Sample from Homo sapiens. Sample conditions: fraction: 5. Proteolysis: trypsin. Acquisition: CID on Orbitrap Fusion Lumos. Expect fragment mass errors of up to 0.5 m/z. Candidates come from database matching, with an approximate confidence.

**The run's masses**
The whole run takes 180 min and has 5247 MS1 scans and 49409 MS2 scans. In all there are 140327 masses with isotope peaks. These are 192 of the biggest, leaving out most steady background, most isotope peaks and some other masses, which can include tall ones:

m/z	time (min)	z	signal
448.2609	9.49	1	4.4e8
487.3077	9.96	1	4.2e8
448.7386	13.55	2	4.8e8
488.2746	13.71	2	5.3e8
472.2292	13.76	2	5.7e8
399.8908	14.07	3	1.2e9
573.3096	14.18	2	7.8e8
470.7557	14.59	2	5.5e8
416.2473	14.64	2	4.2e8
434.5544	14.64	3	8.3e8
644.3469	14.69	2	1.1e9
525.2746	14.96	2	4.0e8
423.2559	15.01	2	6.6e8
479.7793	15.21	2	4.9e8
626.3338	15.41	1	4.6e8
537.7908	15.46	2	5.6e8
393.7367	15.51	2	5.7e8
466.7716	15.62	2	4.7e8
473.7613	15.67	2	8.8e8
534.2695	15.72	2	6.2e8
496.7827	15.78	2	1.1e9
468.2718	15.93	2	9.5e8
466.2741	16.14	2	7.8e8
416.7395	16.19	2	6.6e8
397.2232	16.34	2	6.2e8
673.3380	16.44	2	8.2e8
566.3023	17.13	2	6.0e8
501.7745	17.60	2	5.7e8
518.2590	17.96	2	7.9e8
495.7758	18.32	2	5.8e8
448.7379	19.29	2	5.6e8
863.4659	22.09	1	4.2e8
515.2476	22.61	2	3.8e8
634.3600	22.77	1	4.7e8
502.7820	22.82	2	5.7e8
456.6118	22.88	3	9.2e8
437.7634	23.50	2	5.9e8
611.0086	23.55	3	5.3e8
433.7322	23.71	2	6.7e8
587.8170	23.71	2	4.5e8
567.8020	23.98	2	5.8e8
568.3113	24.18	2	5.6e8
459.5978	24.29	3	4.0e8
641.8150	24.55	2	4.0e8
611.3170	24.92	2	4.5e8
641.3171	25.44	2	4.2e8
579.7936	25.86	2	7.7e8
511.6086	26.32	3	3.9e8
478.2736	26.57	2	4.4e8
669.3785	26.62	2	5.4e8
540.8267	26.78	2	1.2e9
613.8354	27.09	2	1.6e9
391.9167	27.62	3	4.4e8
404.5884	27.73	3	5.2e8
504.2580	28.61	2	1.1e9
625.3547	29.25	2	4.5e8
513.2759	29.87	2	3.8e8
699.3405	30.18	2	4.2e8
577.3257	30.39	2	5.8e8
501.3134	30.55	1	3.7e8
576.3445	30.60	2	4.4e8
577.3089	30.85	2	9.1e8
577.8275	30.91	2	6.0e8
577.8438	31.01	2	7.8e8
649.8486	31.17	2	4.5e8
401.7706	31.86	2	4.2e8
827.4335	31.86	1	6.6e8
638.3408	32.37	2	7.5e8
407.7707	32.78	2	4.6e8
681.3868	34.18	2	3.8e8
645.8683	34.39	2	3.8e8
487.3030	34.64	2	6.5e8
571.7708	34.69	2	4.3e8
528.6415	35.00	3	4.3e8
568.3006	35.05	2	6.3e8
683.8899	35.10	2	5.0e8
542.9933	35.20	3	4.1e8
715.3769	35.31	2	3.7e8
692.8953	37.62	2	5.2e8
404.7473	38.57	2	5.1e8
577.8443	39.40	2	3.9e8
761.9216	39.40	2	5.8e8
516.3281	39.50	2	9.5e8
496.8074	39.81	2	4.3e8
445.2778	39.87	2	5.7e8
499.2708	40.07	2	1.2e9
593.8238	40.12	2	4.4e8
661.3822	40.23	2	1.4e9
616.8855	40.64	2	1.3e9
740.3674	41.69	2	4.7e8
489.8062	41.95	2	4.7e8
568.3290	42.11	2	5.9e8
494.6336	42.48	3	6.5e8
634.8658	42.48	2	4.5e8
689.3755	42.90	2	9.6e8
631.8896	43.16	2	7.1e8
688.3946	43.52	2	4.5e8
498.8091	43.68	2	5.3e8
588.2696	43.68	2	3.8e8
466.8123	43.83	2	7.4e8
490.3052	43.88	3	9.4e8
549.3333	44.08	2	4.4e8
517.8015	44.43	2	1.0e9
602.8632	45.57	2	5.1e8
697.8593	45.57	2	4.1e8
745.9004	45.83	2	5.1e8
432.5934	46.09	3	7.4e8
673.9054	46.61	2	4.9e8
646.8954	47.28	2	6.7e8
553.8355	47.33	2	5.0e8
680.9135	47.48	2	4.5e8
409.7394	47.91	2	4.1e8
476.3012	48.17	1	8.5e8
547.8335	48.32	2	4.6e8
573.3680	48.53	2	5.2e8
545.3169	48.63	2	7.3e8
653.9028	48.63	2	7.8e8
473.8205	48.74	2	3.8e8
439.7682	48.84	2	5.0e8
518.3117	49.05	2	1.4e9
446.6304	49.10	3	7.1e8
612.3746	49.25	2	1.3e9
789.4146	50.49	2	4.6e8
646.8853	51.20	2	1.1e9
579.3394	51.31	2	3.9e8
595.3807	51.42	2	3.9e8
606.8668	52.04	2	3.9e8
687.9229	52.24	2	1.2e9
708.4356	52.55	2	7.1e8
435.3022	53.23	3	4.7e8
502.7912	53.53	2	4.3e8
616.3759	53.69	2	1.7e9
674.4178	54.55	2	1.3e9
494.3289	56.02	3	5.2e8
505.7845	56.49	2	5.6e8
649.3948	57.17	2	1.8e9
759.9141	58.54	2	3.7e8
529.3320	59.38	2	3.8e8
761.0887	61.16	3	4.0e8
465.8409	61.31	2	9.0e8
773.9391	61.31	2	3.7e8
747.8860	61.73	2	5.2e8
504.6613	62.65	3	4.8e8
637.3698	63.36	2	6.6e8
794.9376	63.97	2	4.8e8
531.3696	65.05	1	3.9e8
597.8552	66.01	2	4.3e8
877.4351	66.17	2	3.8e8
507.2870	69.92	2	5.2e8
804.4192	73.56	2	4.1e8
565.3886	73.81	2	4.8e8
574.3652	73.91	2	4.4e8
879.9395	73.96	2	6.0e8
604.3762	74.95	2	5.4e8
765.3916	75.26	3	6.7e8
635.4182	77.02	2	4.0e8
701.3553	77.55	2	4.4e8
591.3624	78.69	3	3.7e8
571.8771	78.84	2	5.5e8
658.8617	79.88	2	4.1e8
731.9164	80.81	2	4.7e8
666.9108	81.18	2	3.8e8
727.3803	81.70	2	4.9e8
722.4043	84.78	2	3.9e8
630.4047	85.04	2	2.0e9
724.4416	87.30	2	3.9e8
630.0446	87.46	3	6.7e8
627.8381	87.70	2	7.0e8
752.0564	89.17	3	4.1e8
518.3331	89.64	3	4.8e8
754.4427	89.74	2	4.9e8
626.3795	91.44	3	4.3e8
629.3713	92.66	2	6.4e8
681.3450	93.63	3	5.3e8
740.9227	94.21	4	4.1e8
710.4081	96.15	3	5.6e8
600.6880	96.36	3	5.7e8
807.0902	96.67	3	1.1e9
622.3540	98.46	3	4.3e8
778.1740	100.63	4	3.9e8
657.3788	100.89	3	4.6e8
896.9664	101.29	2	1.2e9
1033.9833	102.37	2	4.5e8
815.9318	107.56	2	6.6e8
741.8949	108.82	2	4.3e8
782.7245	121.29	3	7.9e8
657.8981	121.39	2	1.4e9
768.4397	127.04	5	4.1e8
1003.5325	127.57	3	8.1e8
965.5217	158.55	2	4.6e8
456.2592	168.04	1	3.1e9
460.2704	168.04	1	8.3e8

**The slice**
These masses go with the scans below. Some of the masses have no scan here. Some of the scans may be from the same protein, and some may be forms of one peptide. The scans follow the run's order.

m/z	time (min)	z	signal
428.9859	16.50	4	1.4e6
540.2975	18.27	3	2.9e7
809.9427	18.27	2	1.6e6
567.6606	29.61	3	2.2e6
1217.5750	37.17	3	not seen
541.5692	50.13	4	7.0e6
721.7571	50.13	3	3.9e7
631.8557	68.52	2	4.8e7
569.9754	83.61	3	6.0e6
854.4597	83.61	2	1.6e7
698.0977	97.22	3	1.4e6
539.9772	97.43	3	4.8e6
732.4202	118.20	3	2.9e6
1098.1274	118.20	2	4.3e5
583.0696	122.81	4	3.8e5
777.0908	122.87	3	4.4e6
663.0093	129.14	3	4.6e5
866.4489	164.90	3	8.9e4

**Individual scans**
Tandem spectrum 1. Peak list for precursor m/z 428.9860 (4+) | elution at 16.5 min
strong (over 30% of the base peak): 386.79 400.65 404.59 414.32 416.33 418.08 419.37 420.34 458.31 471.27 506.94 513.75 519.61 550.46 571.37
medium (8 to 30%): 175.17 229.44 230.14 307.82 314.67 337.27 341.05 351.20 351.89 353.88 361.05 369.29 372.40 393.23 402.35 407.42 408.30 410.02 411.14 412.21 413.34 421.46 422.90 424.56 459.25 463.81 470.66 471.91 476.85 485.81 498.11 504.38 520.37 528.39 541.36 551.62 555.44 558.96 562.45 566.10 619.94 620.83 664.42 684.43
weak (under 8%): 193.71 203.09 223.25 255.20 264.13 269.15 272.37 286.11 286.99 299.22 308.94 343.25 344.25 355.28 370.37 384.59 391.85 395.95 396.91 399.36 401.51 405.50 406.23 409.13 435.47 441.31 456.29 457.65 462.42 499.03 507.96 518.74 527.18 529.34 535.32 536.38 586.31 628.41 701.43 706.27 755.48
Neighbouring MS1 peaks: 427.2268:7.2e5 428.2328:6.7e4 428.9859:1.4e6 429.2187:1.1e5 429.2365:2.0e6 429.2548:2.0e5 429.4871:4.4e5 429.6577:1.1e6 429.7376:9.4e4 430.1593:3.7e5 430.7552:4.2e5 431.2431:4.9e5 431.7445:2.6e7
Top candidate: [TMT6plex]-RSVEAPTERPGER
Assignment confidence: confident, 99%
What each peak is:
| m/z | ion |
|---|---|
| 175.17 | y1 |
| 361.05 | y3 |
| 458.31 | y4 |
| 372.40 | y6++ |
| 422.90 | y7++ |
| 471.27 | y8++ |
| 506.94 | y9++ |
| 571.37 | y10++ |
| 664.42 | y12++ |
| 701.43 | b4 |
| 386.79 | b5++ |
| 485.81 | b7++ |
| 550.46 | b8++ |
| 419.37 | b9+++ |
| 513.75 | b12+++ |
| 343.25 | y3-H2O |
| 684.43 | b4-NH3 |
| 459.25 | y4 M+1 |

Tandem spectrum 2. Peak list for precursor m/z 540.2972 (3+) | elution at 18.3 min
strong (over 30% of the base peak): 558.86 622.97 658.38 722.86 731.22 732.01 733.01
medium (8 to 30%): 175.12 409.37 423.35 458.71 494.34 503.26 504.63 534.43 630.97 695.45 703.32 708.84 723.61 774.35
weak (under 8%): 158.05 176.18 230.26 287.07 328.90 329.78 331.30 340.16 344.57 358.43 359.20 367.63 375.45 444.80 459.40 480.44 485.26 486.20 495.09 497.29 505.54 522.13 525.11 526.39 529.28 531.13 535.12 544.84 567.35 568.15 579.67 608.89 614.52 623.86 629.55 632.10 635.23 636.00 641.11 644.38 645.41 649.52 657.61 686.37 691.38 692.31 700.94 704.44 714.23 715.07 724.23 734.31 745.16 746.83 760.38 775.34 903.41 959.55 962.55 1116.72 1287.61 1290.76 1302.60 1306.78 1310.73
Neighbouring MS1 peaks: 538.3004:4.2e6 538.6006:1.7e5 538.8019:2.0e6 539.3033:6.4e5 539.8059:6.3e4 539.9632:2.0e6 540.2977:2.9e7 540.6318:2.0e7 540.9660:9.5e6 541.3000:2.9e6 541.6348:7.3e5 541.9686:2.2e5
Top candidate: [TMT6plex]-EK[TMT6plex]EAAEQAER
Assignment confidence: confident, 99%
What each peak is:
| m/z | ion |
|---|---|
| 175.12 | y1 |
| 503.26 | y4 |
| 703.32 | y6 |
| 774.35 | y7 |
| 903.41 | y8 |
| 630.97 | y9++ |
| 423.35 | b3++ |
| 458.71 | b4++ |
| 494.34 | b5++ |
| 1116.72 | b6 |
| 558.86 | b6++ |
| 622.97 | b7++ |
| 658.38 | b8++ |
| 722.86 | b9++ |
| 486.20 | y4-NH3 |
| 649.52 | b8-H2O++ |
| 534.43 | precursor-H2O+++ |
| 704.44 | y6 M+1 |
| 775.34 | y7 M+1 |

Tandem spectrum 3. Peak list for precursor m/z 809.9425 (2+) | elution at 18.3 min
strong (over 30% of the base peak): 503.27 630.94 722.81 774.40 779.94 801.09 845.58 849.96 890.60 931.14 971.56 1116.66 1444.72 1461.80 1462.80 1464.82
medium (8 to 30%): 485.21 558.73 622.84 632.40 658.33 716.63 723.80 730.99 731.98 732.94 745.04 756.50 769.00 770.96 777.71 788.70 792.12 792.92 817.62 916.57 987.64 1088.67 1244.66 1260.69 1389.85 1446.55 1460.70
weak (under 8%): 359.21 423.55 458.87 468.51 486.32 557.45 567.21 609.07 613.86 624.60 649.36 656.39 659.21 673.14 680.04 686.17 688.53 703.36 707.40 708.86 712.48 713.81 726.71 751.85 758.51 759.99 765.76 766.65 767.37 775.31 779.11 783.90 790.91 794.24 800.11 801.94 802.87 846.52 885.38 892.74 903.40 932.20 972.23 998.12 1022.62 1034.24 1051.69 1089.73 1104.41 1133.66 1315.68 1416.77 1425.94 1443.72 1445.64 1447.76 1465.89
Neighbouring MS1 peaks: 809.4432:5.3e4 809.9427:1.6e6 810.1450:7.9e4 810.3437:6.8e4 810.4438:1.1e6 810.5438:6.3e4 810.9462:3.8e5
The same neutral mass as scan 2, in a different charge state and at about the same time. The peaks in common include that scan's b6, b7++, b9++, y4, y6, y7, y8 and y9++.
Top candidate: [TMT6plex]-EK[TMT6plex]EAAEQAER
Assignment confidence: confident, 99%
What each peak is:
| m/z | ion |
|---|---|
| 503.27 | y4 |
| 632.40 | y5 |
| 703.36 | y6 |
| 774.40 | y7 |
| 903.40 | y8 |
| 1260.69 | y9 |
| 630.94 | y9++ |
| 359.21 | b1 |
| 716.63 | b2 |
| 845.58 | b3 |
| 916.57 | b4 |
| 987.64 | b5 |
| 1116.66 | b6 |
| 1244.66 | b7 |
| 622.84 | b7++ |
| 1315.68 | b8 |
| 1444.72 | b9 |
| 722.81 | b9++ |
| 885.38 | y8-H2O |
| 688.53 | a2 |
| 817.62 | a3 |
| 1088.67 | a6 |
| 1416.77 | a9 |
| 801.09 | precursor-H2O++ |
| 775.31 | y7 M+1 |
| 846.52 | b3 M+1 |
| 1445.64 | b9 M+1 |

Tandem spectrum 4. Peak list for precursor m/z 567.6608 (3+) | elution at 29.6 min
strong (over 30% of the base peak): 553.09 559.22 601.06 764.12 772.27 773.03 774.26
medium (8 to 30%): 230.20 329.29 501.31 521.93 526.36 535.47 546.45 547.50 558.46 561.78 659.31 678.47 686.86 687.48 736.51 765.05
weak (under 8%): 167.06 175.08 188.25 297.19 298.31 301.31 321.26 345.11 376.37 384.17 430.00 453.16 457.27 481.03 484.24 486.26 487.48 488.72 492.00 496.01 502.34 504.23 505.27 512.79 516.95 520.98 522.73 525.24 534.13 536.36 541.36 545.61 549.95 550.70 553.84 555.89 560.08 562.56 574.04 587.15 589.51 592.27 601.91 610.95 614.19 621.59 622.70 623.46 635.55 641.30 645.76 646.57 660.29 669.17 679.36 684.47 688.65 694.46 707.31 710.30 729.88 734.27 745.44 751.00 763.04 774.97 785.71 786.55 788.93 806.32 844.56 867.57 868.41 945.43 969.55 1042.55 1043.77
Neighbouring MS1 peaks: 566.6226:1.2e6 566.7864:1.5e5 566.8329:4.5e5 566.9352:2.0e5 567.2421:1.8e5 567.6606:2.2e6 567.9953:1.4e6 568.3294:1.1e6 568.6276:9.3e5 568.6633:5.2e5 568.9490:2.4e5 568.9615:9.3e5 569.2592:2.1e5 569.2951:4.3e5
Top candidate: [TMT6plex]-VQTTPSK[TMT6plex]PGGDR
Assignment confidence: confident, 99%
What each peak is:
| m/z | ion |
|---|---|
| 175.08 | y1 |
| 501.31 | y5 |
| 1042.55 | y8 |
| 521.93 | y8++ |
| 686.86 | y11++ |
| 329.29 | b1 |
| 457.27 | b2 |
| 558.46 | b3 |
| 659.31 | b4 |
| 601.06 | b7++ |
| 764.12 | b11++ |
| 484.24 | y5-NH3 |
| 301.31 | a1 |
| 561.78 | precursor-H2O+++ |
| 502.34 | y5 M+1 |
| 660.29 | b4 M+1 |

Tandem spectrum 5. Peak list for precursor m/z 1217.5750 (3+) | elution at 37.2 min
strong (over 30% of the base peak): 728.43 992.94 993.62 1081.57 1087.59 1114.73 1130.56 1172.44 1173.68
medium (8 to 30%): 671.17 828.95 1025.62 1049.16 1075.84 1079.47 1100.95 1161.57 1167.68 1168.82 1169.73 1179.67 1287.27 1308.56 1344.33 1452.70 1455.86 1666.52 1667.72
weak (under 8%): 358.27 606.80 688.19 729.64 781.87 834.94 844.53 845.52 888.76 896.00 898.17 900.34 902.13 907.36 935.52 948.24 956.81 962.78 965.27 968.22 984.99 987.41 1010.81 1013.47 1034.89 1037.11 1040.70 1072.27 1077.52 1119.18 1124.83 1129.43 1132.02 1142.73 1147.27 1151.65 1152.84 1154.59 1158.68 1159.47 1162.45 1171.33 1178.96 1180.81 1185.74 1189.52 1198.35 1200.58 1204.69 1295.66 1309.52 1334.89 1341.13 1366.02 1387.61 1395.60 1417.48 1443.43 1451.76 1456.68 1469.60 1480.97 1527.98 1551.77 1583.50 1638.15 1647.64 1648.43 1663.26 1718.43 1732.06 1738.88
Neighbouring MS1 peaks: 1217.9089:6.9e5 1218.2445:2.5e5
Top candidate: [TMT6plex]-QEK[TMT6plex]PVNGEDK[TMT6plex]GDSGVDTQNSEGNADEED
Assignment confidence: confident, 99%
What each peak is:
| m/z | ion |
|---|---|
| 965.27 | y9 |
| 1079.47 | y10 |
| 1308.56 | y12 |
| 1666.52 | y16 |
| 358.27 | b1 |
| 844.53 | b3 |
| 1040.70 | b5 |
| 671.17 | b8++ |
| 1455.86 | b9 |
| 728.43 | b9++ |
| 992.94 | b12++ |
| 1114.73 | b15++ |
| 1172.44 | b16++ |
| 1451.76 | b21++ |
| 1025.62 | b23+++ |
| 1049.16 | b24+++ |
| 1087.59 | b25+++ |
| 1130.56 | b26+++ |
| 1189.52 | y11-H2O |
| 1309.52 | y12 M+1 |
| 1456.68 | b9 M+1 |
| 1667.72 | y16 M+1 |

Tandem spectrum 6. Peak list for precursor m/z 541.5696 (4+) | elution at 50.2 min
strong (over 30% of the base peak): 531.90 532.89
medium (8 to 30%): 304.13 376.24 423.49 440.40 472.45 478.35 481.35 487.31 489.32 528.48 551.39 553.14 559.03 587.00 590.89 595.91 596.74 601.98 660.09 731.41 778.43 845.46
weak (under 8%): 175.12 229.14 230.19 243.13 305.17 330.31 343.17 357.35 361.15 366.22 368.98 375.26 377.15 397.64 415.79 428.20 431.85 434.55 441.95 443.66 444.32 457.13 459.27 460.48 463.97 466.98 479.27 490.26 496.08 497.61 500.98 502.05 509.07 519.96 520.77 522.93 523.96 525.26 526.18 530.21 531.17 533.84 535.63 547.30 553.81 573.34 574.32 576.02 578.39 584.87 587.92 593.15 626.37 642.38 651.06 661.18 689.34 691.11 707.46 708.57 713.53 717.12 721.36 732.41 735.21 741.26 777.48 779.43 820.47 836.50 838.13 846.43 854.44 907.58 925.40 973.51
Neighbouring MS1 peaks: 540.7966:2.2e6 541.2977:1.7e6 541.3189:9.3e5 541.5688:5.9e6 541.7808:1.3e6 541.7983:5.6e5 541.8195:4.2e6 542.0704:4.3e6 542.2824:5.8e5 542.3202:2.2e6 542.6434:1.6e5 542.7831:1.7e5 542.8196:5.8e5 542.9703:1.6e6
Top candidate: [TMT6plex]-TIESANQQTDK[TMT6plex]LK[TMT6plex]
Assignment confidence: confident, 99%
What each peak is:
| m/z | ion |
|---|---|
| 376.24 | y1 |
| 489.32 | y2 |
| 481.35 | y4++ |
| 531.90 | y5++ |
| 595.91 | y6++ |
| 660.09 | y7++ |
| 440.40 | y7+++ |
| 717.12 | y8++ |
| 444.32 | b2 |
| 573.34 | b3 |
| 731.41 | b5 |
| 845.46 | b6 |
| 423.49 | b6++ |
| 973.51 | b7 |
| 487.31 | b7++ |
| 551.39 | b8++ |
| 601.98 | b9++ |
| 587.00 | y6-H2O++ |
| 642.38 | b4-H2O |
| 478.35 | b7-H2O++ or y8+++ |
| 377.15 | y1 M+1 |
| 490.26 | y2 M+1 |
| 732.41 | b5 M+1 |
| 846.43 | b6 M+1 |

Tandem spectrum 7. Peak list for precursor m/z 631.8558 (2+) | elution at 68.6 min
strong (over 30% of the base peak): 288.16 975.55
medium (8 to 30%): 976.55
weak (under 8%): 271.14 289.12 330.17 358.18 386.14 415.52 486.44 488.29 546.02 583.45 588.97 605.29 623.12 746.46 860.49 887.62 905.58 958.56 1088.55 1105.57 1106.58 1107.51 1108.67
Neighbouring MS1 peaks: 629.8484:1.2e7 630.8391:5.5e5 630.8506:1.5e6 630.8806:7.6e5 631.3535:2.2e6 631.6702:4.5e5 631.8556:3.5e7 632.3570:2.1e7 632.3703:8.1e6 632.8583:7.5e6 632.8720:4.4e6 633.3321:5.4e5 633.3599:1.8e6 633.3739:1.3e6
Top candidate: [TMT6plex]-QQFLNDLR
Assignment confidence: confident, 99%
What each peak is:
| m/z | ion |
|---|---|
| 288.16 | y2 |
| 905.58 | y7 |
| 486.44 | b2 |
| 746.46 | b4 |
| 860.49 | b5 |
| 975.55 | b6 |
| 605.29 | a3 |
| 623.12 | precursor-H2O++ |
| 976.55 | b6 M+1 |

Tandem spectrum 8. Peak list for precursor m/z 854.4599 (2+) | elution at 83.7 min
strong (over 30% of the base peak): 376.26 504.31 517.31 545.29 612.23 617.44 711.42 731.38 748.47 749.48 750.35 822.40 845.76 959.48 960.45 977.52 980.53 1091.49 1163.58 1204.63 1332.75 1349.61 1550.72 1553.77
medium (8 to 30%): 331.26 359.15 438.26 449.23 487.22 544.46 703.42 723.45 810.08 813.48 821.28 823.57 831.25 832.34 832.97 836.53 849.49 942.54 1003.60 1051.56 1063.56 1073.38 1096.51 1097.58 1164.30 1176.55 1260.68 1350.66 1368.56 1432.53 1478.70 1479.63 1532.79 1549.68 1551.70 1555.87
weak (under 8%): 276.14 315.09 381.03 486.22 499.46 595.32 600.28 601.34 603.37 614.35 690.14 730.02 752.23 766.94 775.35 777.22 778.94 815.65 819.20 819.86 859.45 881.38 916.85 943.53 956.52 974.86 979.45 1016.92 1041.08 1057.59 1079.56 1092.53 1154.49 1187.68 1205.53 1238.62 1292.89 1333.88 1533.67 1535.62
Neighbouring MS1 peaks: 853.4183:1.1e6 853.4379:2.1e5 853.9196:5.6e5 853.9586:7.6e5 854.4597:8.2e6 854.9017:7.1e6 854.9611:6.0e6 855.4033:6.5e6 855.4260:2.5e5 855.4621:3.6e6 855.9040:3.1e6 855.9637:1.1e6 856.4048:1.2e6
Top candidate: [TMT6plex]-EGEWQTMIQK[TMT6plex]
Assignment confidence: confident, 99%
What each peak is:
| m/z | ion |
|---|---|
| 376.26 | y1 |
| 504.31 | y2 |
| 617.44 | y3 |
| 748.47 | y4 |
| 849.49 | y5 |
| 977.52 | y6 |
| 1163.58 | y7 |
| 1349.61 | y9 |
| 359.15 | b1 |
| 545.29 | b3 |
| 731.38 | b4 |
| 859.45 | b5 |
| 1091.49 | b7 |
| 1204.63 | b8 |
| 1332.75 | b9 |
| 486.22 | y2-H2O |
| 487.22 | y2-NH3 |
| 942.54 | b6-H2O |
| 1187.68 | b8-NH3 |
| 331.26 | a1 |
| 517.31 | a3 |
| 703.42 | a4 |
| 1176.55 | a8 |
| 845.76 | precursor-H2O++ |
| 1092.53 | b7 M+1 |
| 1205.53 | b8 M+1 |
| 1333.88 | b9 M+1 |
| 1350.66 | y9 M+1 |

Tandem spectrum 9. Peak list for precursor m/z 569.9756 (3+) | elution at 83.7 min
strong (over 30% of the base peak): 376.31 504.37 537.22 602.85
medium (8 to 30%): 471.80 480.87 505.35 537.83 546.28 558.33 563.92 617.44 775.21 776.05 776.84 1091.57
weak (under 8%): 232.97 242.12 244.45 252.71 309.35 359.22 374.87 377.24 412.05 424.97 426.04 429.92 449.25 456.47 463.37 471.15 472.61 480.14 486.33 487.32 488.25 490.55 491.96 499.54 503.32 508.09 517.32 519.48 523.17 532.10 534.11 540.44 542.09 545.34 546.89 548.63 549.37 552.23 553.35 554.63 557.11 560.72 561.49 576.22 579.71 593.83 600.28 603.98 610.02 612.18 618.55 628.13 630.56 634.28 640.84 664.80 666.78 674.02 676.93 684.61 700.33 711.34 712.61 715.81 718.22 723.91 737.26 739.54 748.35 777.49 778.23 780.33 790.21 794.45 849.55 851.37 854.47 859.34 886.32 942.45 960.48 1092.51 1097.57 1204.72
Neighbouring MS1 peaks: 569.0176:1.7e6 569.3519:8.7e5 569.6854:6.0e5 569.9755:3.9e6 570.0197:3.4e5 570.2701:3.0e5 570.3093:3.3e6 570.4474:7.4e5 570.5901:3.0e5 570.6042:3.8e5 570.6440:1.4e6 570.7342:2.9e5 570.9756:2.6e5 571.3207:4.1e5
Same neutral mass as scan 8, at another charge and at about the same time. Shared peaks include scan 8's b3, b7, b8, y1, y2, y3 and y5.
Top candidate: [TMT6plex]-EGEWQTMIQK[TMT6plex]
Assignment confidence: confident, 99%
What each peak is:
| m/z | ion |
|---|---|
| 376.31 | y1 |
| 504.37 | y2 |
| 252.71 | y2++ |
| 617.44 | y3 |
| 849.55 | y5 |
| 545.34 | b3 |
| 960.48 | b6 |
| 480.87 | b6++ |
| 1091.57 | b7 |
| 546.28 | b7++ |
| 1204.72 | b8 |
| 602.85 | b8++ |
| 486.33 | y2-H2O |
| 487.32 | y2-NH3 |
| 942.45 | b6-H2O |
| 471.80 | b6-H2O++ |
| 537.22 | b7-H2O++ |
| 517.32 | a3 |
| 563.92 | precursor-H2O+++ |
| 377.24 | y1 M+1 |
| 488.25 | y2-NH3 M+1 |
| 505.35 | y2 M+1 |
| 618.55 | y3 M+1 |
| 1092.51 | b7 M+1 |

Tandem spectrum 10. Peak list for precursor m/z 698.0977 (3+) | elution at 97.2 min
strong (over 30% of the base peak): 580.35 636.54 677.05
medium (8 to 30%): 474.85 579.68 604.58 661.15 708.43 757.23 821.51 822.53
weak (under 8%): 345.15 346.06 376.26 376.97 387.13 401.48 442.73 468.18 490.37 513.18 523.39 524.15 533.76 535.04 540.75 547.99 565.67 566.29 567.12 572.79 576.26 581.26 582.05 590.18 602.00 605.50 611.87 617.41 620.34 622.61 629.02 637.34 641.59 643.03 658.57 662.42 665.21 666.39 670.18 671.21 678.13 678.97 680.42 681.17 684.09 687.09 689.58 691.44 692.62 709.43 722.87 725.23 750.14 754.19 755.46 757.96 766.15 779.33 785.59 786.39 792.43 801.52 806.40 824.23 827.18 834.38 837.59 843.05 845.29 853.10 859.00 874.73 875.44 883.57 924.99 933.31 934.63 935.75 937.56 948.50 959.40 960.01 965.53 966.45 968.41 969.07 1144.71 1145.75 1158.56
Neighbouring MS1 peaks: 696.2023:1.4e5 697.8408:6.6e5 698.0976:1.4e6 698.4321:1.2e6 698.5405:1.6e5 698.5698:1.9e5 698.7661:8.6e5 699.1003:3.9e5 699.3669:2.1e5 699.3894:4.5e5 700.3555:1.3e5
Top candidate: [TMT6plex]-DK[TMT6plex]VM[Oxidation]PLIIQGFK[TMT6plex]
Assignment confidence: confident, 99%
What each peak is:
| m/z | ion |
|---|---|
| 376.26 | y1 |
| 523.39 | y2 |
| 580.35 | y3 |
| 708.43 | y4 |
| 821.51 | y5 |
| 934.63 | y6 |
| 1144.71 | y8 |
| 874.73 | y11++ |
| 345.15 | b1 |
| 948.50 | b4 |
| 474.85 | b4++ |
| 579.68 | b6++ |
| 636.54 | b7++ |
| 757.23 | b9++ |
| 785.59 | b10++ |
| 859.00 | b11++ |
| 581.26 | y3 M+1 |
| 709.43 | y4 M+1 |
| 822.53 | y5 M+1 |
| 935.75 | y6 M+1 |

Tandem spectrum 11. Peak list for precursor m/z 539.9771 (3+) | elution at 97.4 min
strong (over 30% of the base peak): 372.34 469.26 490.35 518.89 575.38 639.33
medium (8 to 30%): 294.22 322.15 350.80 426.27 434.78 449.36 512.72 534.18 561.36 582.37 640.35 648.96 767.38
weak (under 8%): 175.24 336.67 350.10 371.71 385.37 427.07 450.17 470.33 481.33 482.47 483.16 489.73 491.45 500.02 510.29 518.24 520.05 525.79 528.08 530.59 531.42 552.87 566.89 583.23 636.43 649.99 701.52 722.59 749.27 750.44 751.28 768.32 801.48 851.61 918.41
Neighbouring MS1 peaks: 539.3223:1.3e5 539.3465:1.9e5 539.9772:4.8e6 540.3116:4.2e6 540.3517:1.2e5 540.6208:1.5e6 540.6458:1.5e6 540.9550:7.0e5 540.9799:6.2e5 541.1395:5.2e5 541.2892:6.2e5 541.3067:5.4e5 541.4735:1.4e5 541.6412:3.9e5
Top candidate: [TMT6plex]-K[TMT6plex]LC[Trioxidation]QGLFFR
Assignment confidence: fairly confident, 90%
What each peak is:
| m/z | ion |
|---|---|
| 175.24 | y1 |
| 322.15 | y2 |
| 469.26 | y3 |
| 582.37 | y4 |
| 639.33 | y5 |
| 767.38 | y6 |
| 918.41 | y7 |
| 294.22 | b1++ |
| 350.80 | b2++ |
| 426.27 | b3++ |
| 490.35 | b4++ |
| 518.89 | b5++ |
| 575.38 | b6++ |
| 648.96 | b7++ |
| 722.59 | b8++ |
| 534.18 | precursor-H2O+++ |
| 470.33 | y3 M+1 |
| 583.23 | y4 M+1 |
| 640.35 | y5 M+1 |
| 768.32 | y6 M+1 |

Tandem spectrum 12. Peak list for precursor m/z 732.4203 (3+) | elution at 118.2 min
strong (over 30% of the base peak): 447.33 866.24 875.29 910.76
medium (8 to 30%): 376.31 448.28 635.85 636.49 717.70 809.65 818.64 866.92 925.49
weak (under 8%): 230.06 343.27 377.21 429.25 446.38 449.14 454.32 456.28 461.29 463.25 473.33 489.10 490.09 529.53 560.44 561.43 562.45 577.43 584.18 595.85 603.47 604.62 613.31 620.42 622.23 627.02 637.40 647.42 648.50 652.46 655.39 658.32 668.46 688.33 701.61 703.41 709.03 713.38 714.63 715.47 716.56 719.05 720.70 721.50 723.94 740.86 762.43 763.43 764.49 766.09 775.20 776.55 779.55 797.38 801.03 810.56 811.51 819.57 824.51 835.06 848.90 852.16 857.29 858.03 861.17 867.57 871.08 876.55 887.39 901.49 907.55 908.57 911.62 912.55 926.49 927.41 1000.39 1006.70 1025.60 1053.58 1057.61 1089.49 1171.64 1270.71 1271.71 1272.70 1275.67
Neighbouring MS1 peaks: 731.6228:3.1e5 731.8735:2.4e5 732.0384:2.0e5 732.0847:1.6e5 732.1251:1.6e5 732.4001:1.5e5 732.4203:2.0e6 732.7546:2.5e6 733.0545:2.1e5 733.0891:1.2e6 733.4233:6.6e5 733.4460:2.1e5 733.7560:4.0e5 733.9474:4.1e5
Top candidate: [TMT6plex]-ILFQPQTNVYDSLAK[TMT6plex]
Assignment confidence: confident, 99%
What each peak is:
| m/z | ion |
|---|---|
| 376.31 | y1 |
| 447.33 | y2 |
| 560.44 | y3 |
| 647.42 | y4 |
| 762.43 | y5 |
| 925.49 | y6 |
| 343.27 | b1 |
| 456.28 | b2 |
| 603.47 | b3 |
| 1270.71 | b9 |
| 635.85 | b9++ |
| 717.70 | b10++ |
| 818.64 | b12++ |
| 875.29 | b13++ |
| 910.76 | b14++ |
| 907.55 | y6-H2O |
| 723.94 | y11-H2O++ |
| 577.43 | b8-H2O++ |
| 809.65 | b12-H2O++ |
| 866.24 | b13-H2O++ |
| 377.21 | y1 M+1 |
| 448.28 | y2 M+1 |
| 561.43 | y3 M+1 |
| 604.62 | b3 M+1 |
| 648.50 | y4 M+1 |
| 908.57 | y6-H2O M+1 |
| 926.49 | y6 M+1 |

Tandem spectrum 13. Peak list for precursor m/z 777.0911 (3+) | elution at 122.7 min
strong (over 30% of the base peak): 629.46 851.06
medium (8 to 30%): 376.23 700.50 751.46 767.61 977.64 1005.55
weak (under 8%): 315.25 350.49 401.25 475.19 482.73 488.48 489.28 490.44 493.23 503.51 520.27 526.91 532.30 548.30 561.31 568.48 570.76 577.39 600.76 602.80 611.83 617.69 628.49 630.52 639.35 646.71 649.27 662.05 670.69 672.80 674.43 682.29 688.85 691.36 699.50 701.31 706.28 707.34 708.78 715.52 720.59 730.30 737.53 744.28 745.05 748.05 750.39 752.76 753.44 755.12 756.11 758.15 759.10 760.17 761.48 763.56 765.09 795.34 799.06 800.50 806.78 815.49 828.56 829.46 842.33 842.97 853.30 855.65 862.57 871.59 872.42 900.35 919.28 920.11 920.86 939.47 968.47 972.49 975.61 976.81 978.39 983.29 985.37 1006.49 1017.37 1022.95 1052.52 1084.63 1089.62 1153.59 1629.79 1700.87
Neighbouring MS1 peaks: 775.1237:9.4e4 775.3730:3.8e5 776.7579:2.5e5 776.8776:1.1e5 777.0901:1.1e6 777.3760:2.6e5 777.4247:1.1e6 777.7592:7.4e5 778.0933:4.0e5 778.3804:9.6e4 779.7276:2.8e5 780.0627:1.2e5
Top candidate: [TMT6plex]-DVFANYLTSNFQAPGVK[TMT6plex]
Assignment confidence: confident, 99%
What each peak is:
| m/z | ion |
|---|---|
| 376.23 | y1 |
| 532.30 | y3 |
| 629.46 | y4 |
| 315.25 | y4++ |
| 700.50 | y5 |
| 828.56 | y6 |
| 975.61 | y7 |
| 488.48 | y7++ |
| 1089.62 | y8 |
| 939.47 | b6 |
| 1052.52 | b7 |
| 1153.59 | b8 |
| 577.39 | b8++ |
| 751.46 | b11++ |
| 1629.79 | b12 |
| 815.49 | b12++ |
| 1700.87 | b13 |
| 851.06 | b13++ |
| 977.64 | b16++ |
| 611.83 | b9-H2O++ |
| 630.52 | y4 M+1 |
| 701.31 | y5 M+1 |
| 829.46 | y6 M+1 |
| 976.81 | y7 M+1 |

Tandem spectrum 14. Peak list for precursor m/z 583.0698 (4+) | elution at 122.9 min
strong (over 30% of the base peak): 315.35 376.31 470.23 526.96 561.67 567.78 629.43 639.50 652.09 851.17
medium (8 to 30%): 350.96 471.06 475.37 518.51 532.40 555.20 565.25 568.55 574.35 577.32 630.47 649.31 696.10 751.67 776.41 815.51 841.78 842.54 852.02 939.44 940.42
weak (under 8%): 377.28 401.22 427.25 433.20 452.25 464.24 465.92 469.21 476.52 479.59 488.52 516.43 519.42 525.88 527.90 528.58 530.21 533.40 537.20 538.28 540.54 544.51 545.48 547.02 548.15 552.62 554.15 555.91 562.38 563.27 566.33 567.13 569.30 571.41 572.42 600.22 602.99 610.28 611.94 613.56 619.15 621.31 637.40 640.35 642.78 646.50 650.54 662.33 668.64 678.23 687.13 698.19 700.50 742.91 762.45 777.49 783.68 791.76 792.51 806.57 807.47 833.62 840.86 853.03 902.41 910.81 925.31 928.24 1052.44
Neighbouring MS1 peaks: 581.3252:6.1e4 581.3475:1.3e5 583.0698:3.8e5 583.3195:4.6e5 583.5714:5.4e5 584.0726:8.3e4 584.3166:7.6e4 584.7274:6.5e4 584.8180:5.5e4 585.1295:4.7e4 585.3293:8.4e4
Same neutral mass as scan 13, at another charge and at about the same time. Shared peaks include that scan's b11++, b12++, b13++, y1, y3, y4, y4++ and y5.
Top candidate: [TMT6plex]-DVFANYLTSNFQAPGVK[TMT6plex]
Assignment confidence: confident, 99%
What each peak is:
| m/z | ion |
|---|---|
| 376.31 | y1 |
| 475.37 | y2 |
| 532.40 | y3 |
| 629.43 | y4 |
| 315.35 | y4++ |
| 700.50 | y5 |
| 350.96 | y5++ |
| 639.50 | y10++ |
| 696.10 | y11++ |
| 662.33 | b4 |
| 776.41 | b5 |
| 939.44 | b6 |
| 526.96 | b7++ |
| 577.32 | b8++ |
| 751.67 | b11++ |
| 815.51 | b12++ |
| 851.17 | b13++ |
| 377.28 | y1 M+1 |
| 476.52 | y2 M+1 |
| 533.40 | y3 M+1 |
| 630.47 | y4 M+1 |
| 940.42 | b6 M+1 |

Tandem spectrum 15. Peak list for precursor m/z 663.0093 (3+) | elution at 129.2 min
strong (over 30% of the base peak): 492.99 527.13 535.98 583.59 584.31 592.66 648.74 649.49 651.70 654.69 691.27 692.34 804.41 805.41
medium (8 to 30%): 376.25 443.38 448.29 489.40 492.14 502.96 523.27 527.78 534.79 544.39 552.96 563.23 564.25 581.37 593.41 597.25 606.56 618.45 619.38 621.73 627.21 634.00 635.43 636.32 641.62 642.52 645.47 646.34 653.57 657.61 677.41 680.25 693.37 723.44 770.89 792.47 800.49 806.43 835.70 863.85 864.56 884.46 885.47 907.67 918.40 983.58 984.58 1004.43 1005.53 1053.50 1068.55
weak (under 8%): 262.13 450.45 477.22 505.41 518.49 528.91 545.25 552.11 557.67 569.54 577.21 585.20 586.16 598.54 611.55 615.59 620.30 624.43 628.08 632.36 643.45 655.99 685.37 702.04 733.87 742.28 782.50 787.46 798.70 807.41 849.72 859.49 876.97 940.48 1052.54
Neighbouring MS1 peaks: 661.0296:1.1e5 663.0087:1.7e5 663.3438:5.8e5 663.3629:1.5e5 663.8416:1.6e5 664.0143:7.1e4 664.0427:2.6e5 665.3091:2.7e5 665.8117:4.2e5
Top candidate: [TMT6plex]-MEEPPAVSLLQDWSR
Assignment confidence: fairly confident, 90%
What each peak is:
| m/z | ion |
|---|---|
| 262.13 | y2 |
| 448.29 | y3 |
| 563.23 | y4 |
| 691.27 | y5 |
| 804.41 | y6 |
| 1004.43 | y8 |
| 502.96 | y8++ |
| 884.46 | b6 |
| 983.58 | b7 |
| 535.98 | b8++ |
| 592.66 | b9++ |
| 648.74 | b10++ |
| 1052.54 | b8-H2O |
| 583.59 | b9-H2O++ |

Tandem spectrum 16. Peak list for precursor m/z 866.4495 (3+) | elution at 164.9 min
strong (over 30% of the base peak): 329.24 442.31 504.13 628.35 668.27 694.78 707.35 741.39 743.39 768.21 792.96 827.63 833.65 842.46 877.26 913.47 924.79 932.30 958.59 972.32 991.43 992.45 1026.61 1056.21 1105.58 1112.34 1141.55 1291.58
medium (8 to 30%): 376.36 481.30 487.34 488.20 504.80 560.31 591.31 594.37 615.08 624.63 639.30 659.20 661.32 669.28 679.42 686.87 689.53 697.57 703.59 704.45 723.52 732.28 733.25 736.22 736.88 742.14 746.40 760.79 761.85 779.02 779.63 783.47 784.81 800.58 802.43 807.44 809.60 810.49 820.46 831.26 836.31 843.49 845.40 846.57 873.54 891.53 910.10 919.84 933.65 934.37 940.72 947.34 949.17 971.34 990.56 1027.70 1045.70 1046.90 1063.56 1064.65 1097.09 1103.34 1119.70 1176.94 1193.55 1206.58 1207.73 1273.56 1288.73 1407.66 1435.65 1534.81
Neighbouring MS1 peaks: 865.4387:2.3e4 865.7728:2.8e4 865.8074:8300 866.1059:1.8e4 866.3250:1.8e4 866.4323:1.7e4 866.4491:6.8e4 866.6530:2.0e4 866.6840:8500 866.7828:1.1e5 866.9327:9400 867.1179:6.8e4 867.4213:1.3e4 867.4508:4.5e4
Top candidate: [TMT6plex]-VPGPVQQALQSAEMSLDEIEQV
Assignment confidence: fairly confident, 90%
What each peak is:
| m/z | ion |
|---|---|
| 488.20 | y4 |
| 732.28 | y6 |
| 845.40 | y7 |
| 932.30 | y8 |
| 1063.56 | y9 |
| 329.24 | b1 |
| 679.42 | b5 |
| 807.44 | b6 |
| 1119.70 | b9 |
| 668.27 | b11++ |
| 703.59 | b12++ |
| 1534.81 | b13 |
| 768.21 | b13++ |
| 833.65 | b14++ |
| 877.26 | b15++ |
| 933.65 | b16++ |
| 991.43 | b17++ |
| 1112.34 | b19++ |
| 1176.94 | b20++ |
| 661.32 | b5-H2O |
| 924.79 | b16-H2O++ |
| 733.25 | y6 M+1 |
| 1064.65 | y9 M+1 |

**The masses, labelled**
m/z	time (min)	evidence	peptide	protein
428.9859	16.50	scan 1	[TMT6plex]-RSVEAPTERPGER	GEMIN8
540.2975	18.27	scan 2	[TMT6plex]-EK[TMT6plex]EAAEQAER	SMARCE1
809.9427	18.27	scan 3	[TMT6plex]-EK[TMT6plex]EAAEQAER	SMARCE1
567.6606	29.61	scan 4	[TMT6plex]-VQTTPSK[TMT6plex]PGGDR	CDC20
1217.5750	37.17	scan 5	[TMT6plex]-QEK[TMT6plex]PVNGEDK[TMT6plex]GDSGVDTQNSEGNADEED	LSM14A
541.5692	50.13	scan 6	[TMT6plex]-TIESANQQTDK[TMT6plex]LK[TMT6plex]	SRP72
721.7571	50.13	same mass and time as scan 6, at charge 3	[TMT6plex]-TIESANQQTDK[TMT6plex]LK[TMT6plex]	SRP72
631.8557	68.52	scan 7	[TMT6plex]-QQFLNDLR	SEC24D
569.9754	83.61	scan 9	[TMT6plex]-EGEWQTMIQK[TMT6plex]	RANBP9
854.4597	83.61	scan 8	[TMT6plex]-EGEWQTMIQK[TMT6plex]	RANBP9
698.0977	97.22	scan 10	[TMT6plex]-DK[TMT6plex]VM[Oxidation]PLIIQGFK[TMT6plex]	SEPHS1
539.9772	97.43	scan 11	[TMT6plex]-K[TMT6plex]LC[Trioxidation]QGLFFR	HYOU1
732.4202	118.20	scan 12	[TMT6plex]-ILFQPQTNVYDSLAK[TMT6plex]	SEC24D
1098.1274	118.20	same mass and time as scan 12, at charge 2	[TMT6plex]-ILFQPQTNVYDSLAK[TMT6plex]	SEC24D
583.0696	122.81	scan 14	[TMT6plex]-DVFANYLTSNFQAPGVK[TMT6plex]	ZCCHC8
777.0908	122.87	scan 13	[TMT6plex]-DVFANYLTSNFQAPGVK[TMT6plex]	ZCCHC8
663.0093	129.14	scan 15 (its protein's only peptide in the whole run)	[TMT6plex]-MEEPPAVSLLQDWSR	SPINDOC (rests on one peptide)
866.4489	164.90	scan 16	[TMT6plex]-VPGPVQQALQSAEMSLDEIEQV	HYOU1

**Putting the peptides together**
- Scans 7 and 12: 2 peptides of Protein transport protein Sec24D (SEC24D, O94855). These scans cover residues 609-623 and 671-678 of its 1032 residues.
- Scans 11 and 16: 2 peptides of Hypoxia up-regulated protein 1 (HYOU1, Q9Y4L1). These scans cover residues 359-380 and 803-811 of its 999 residues.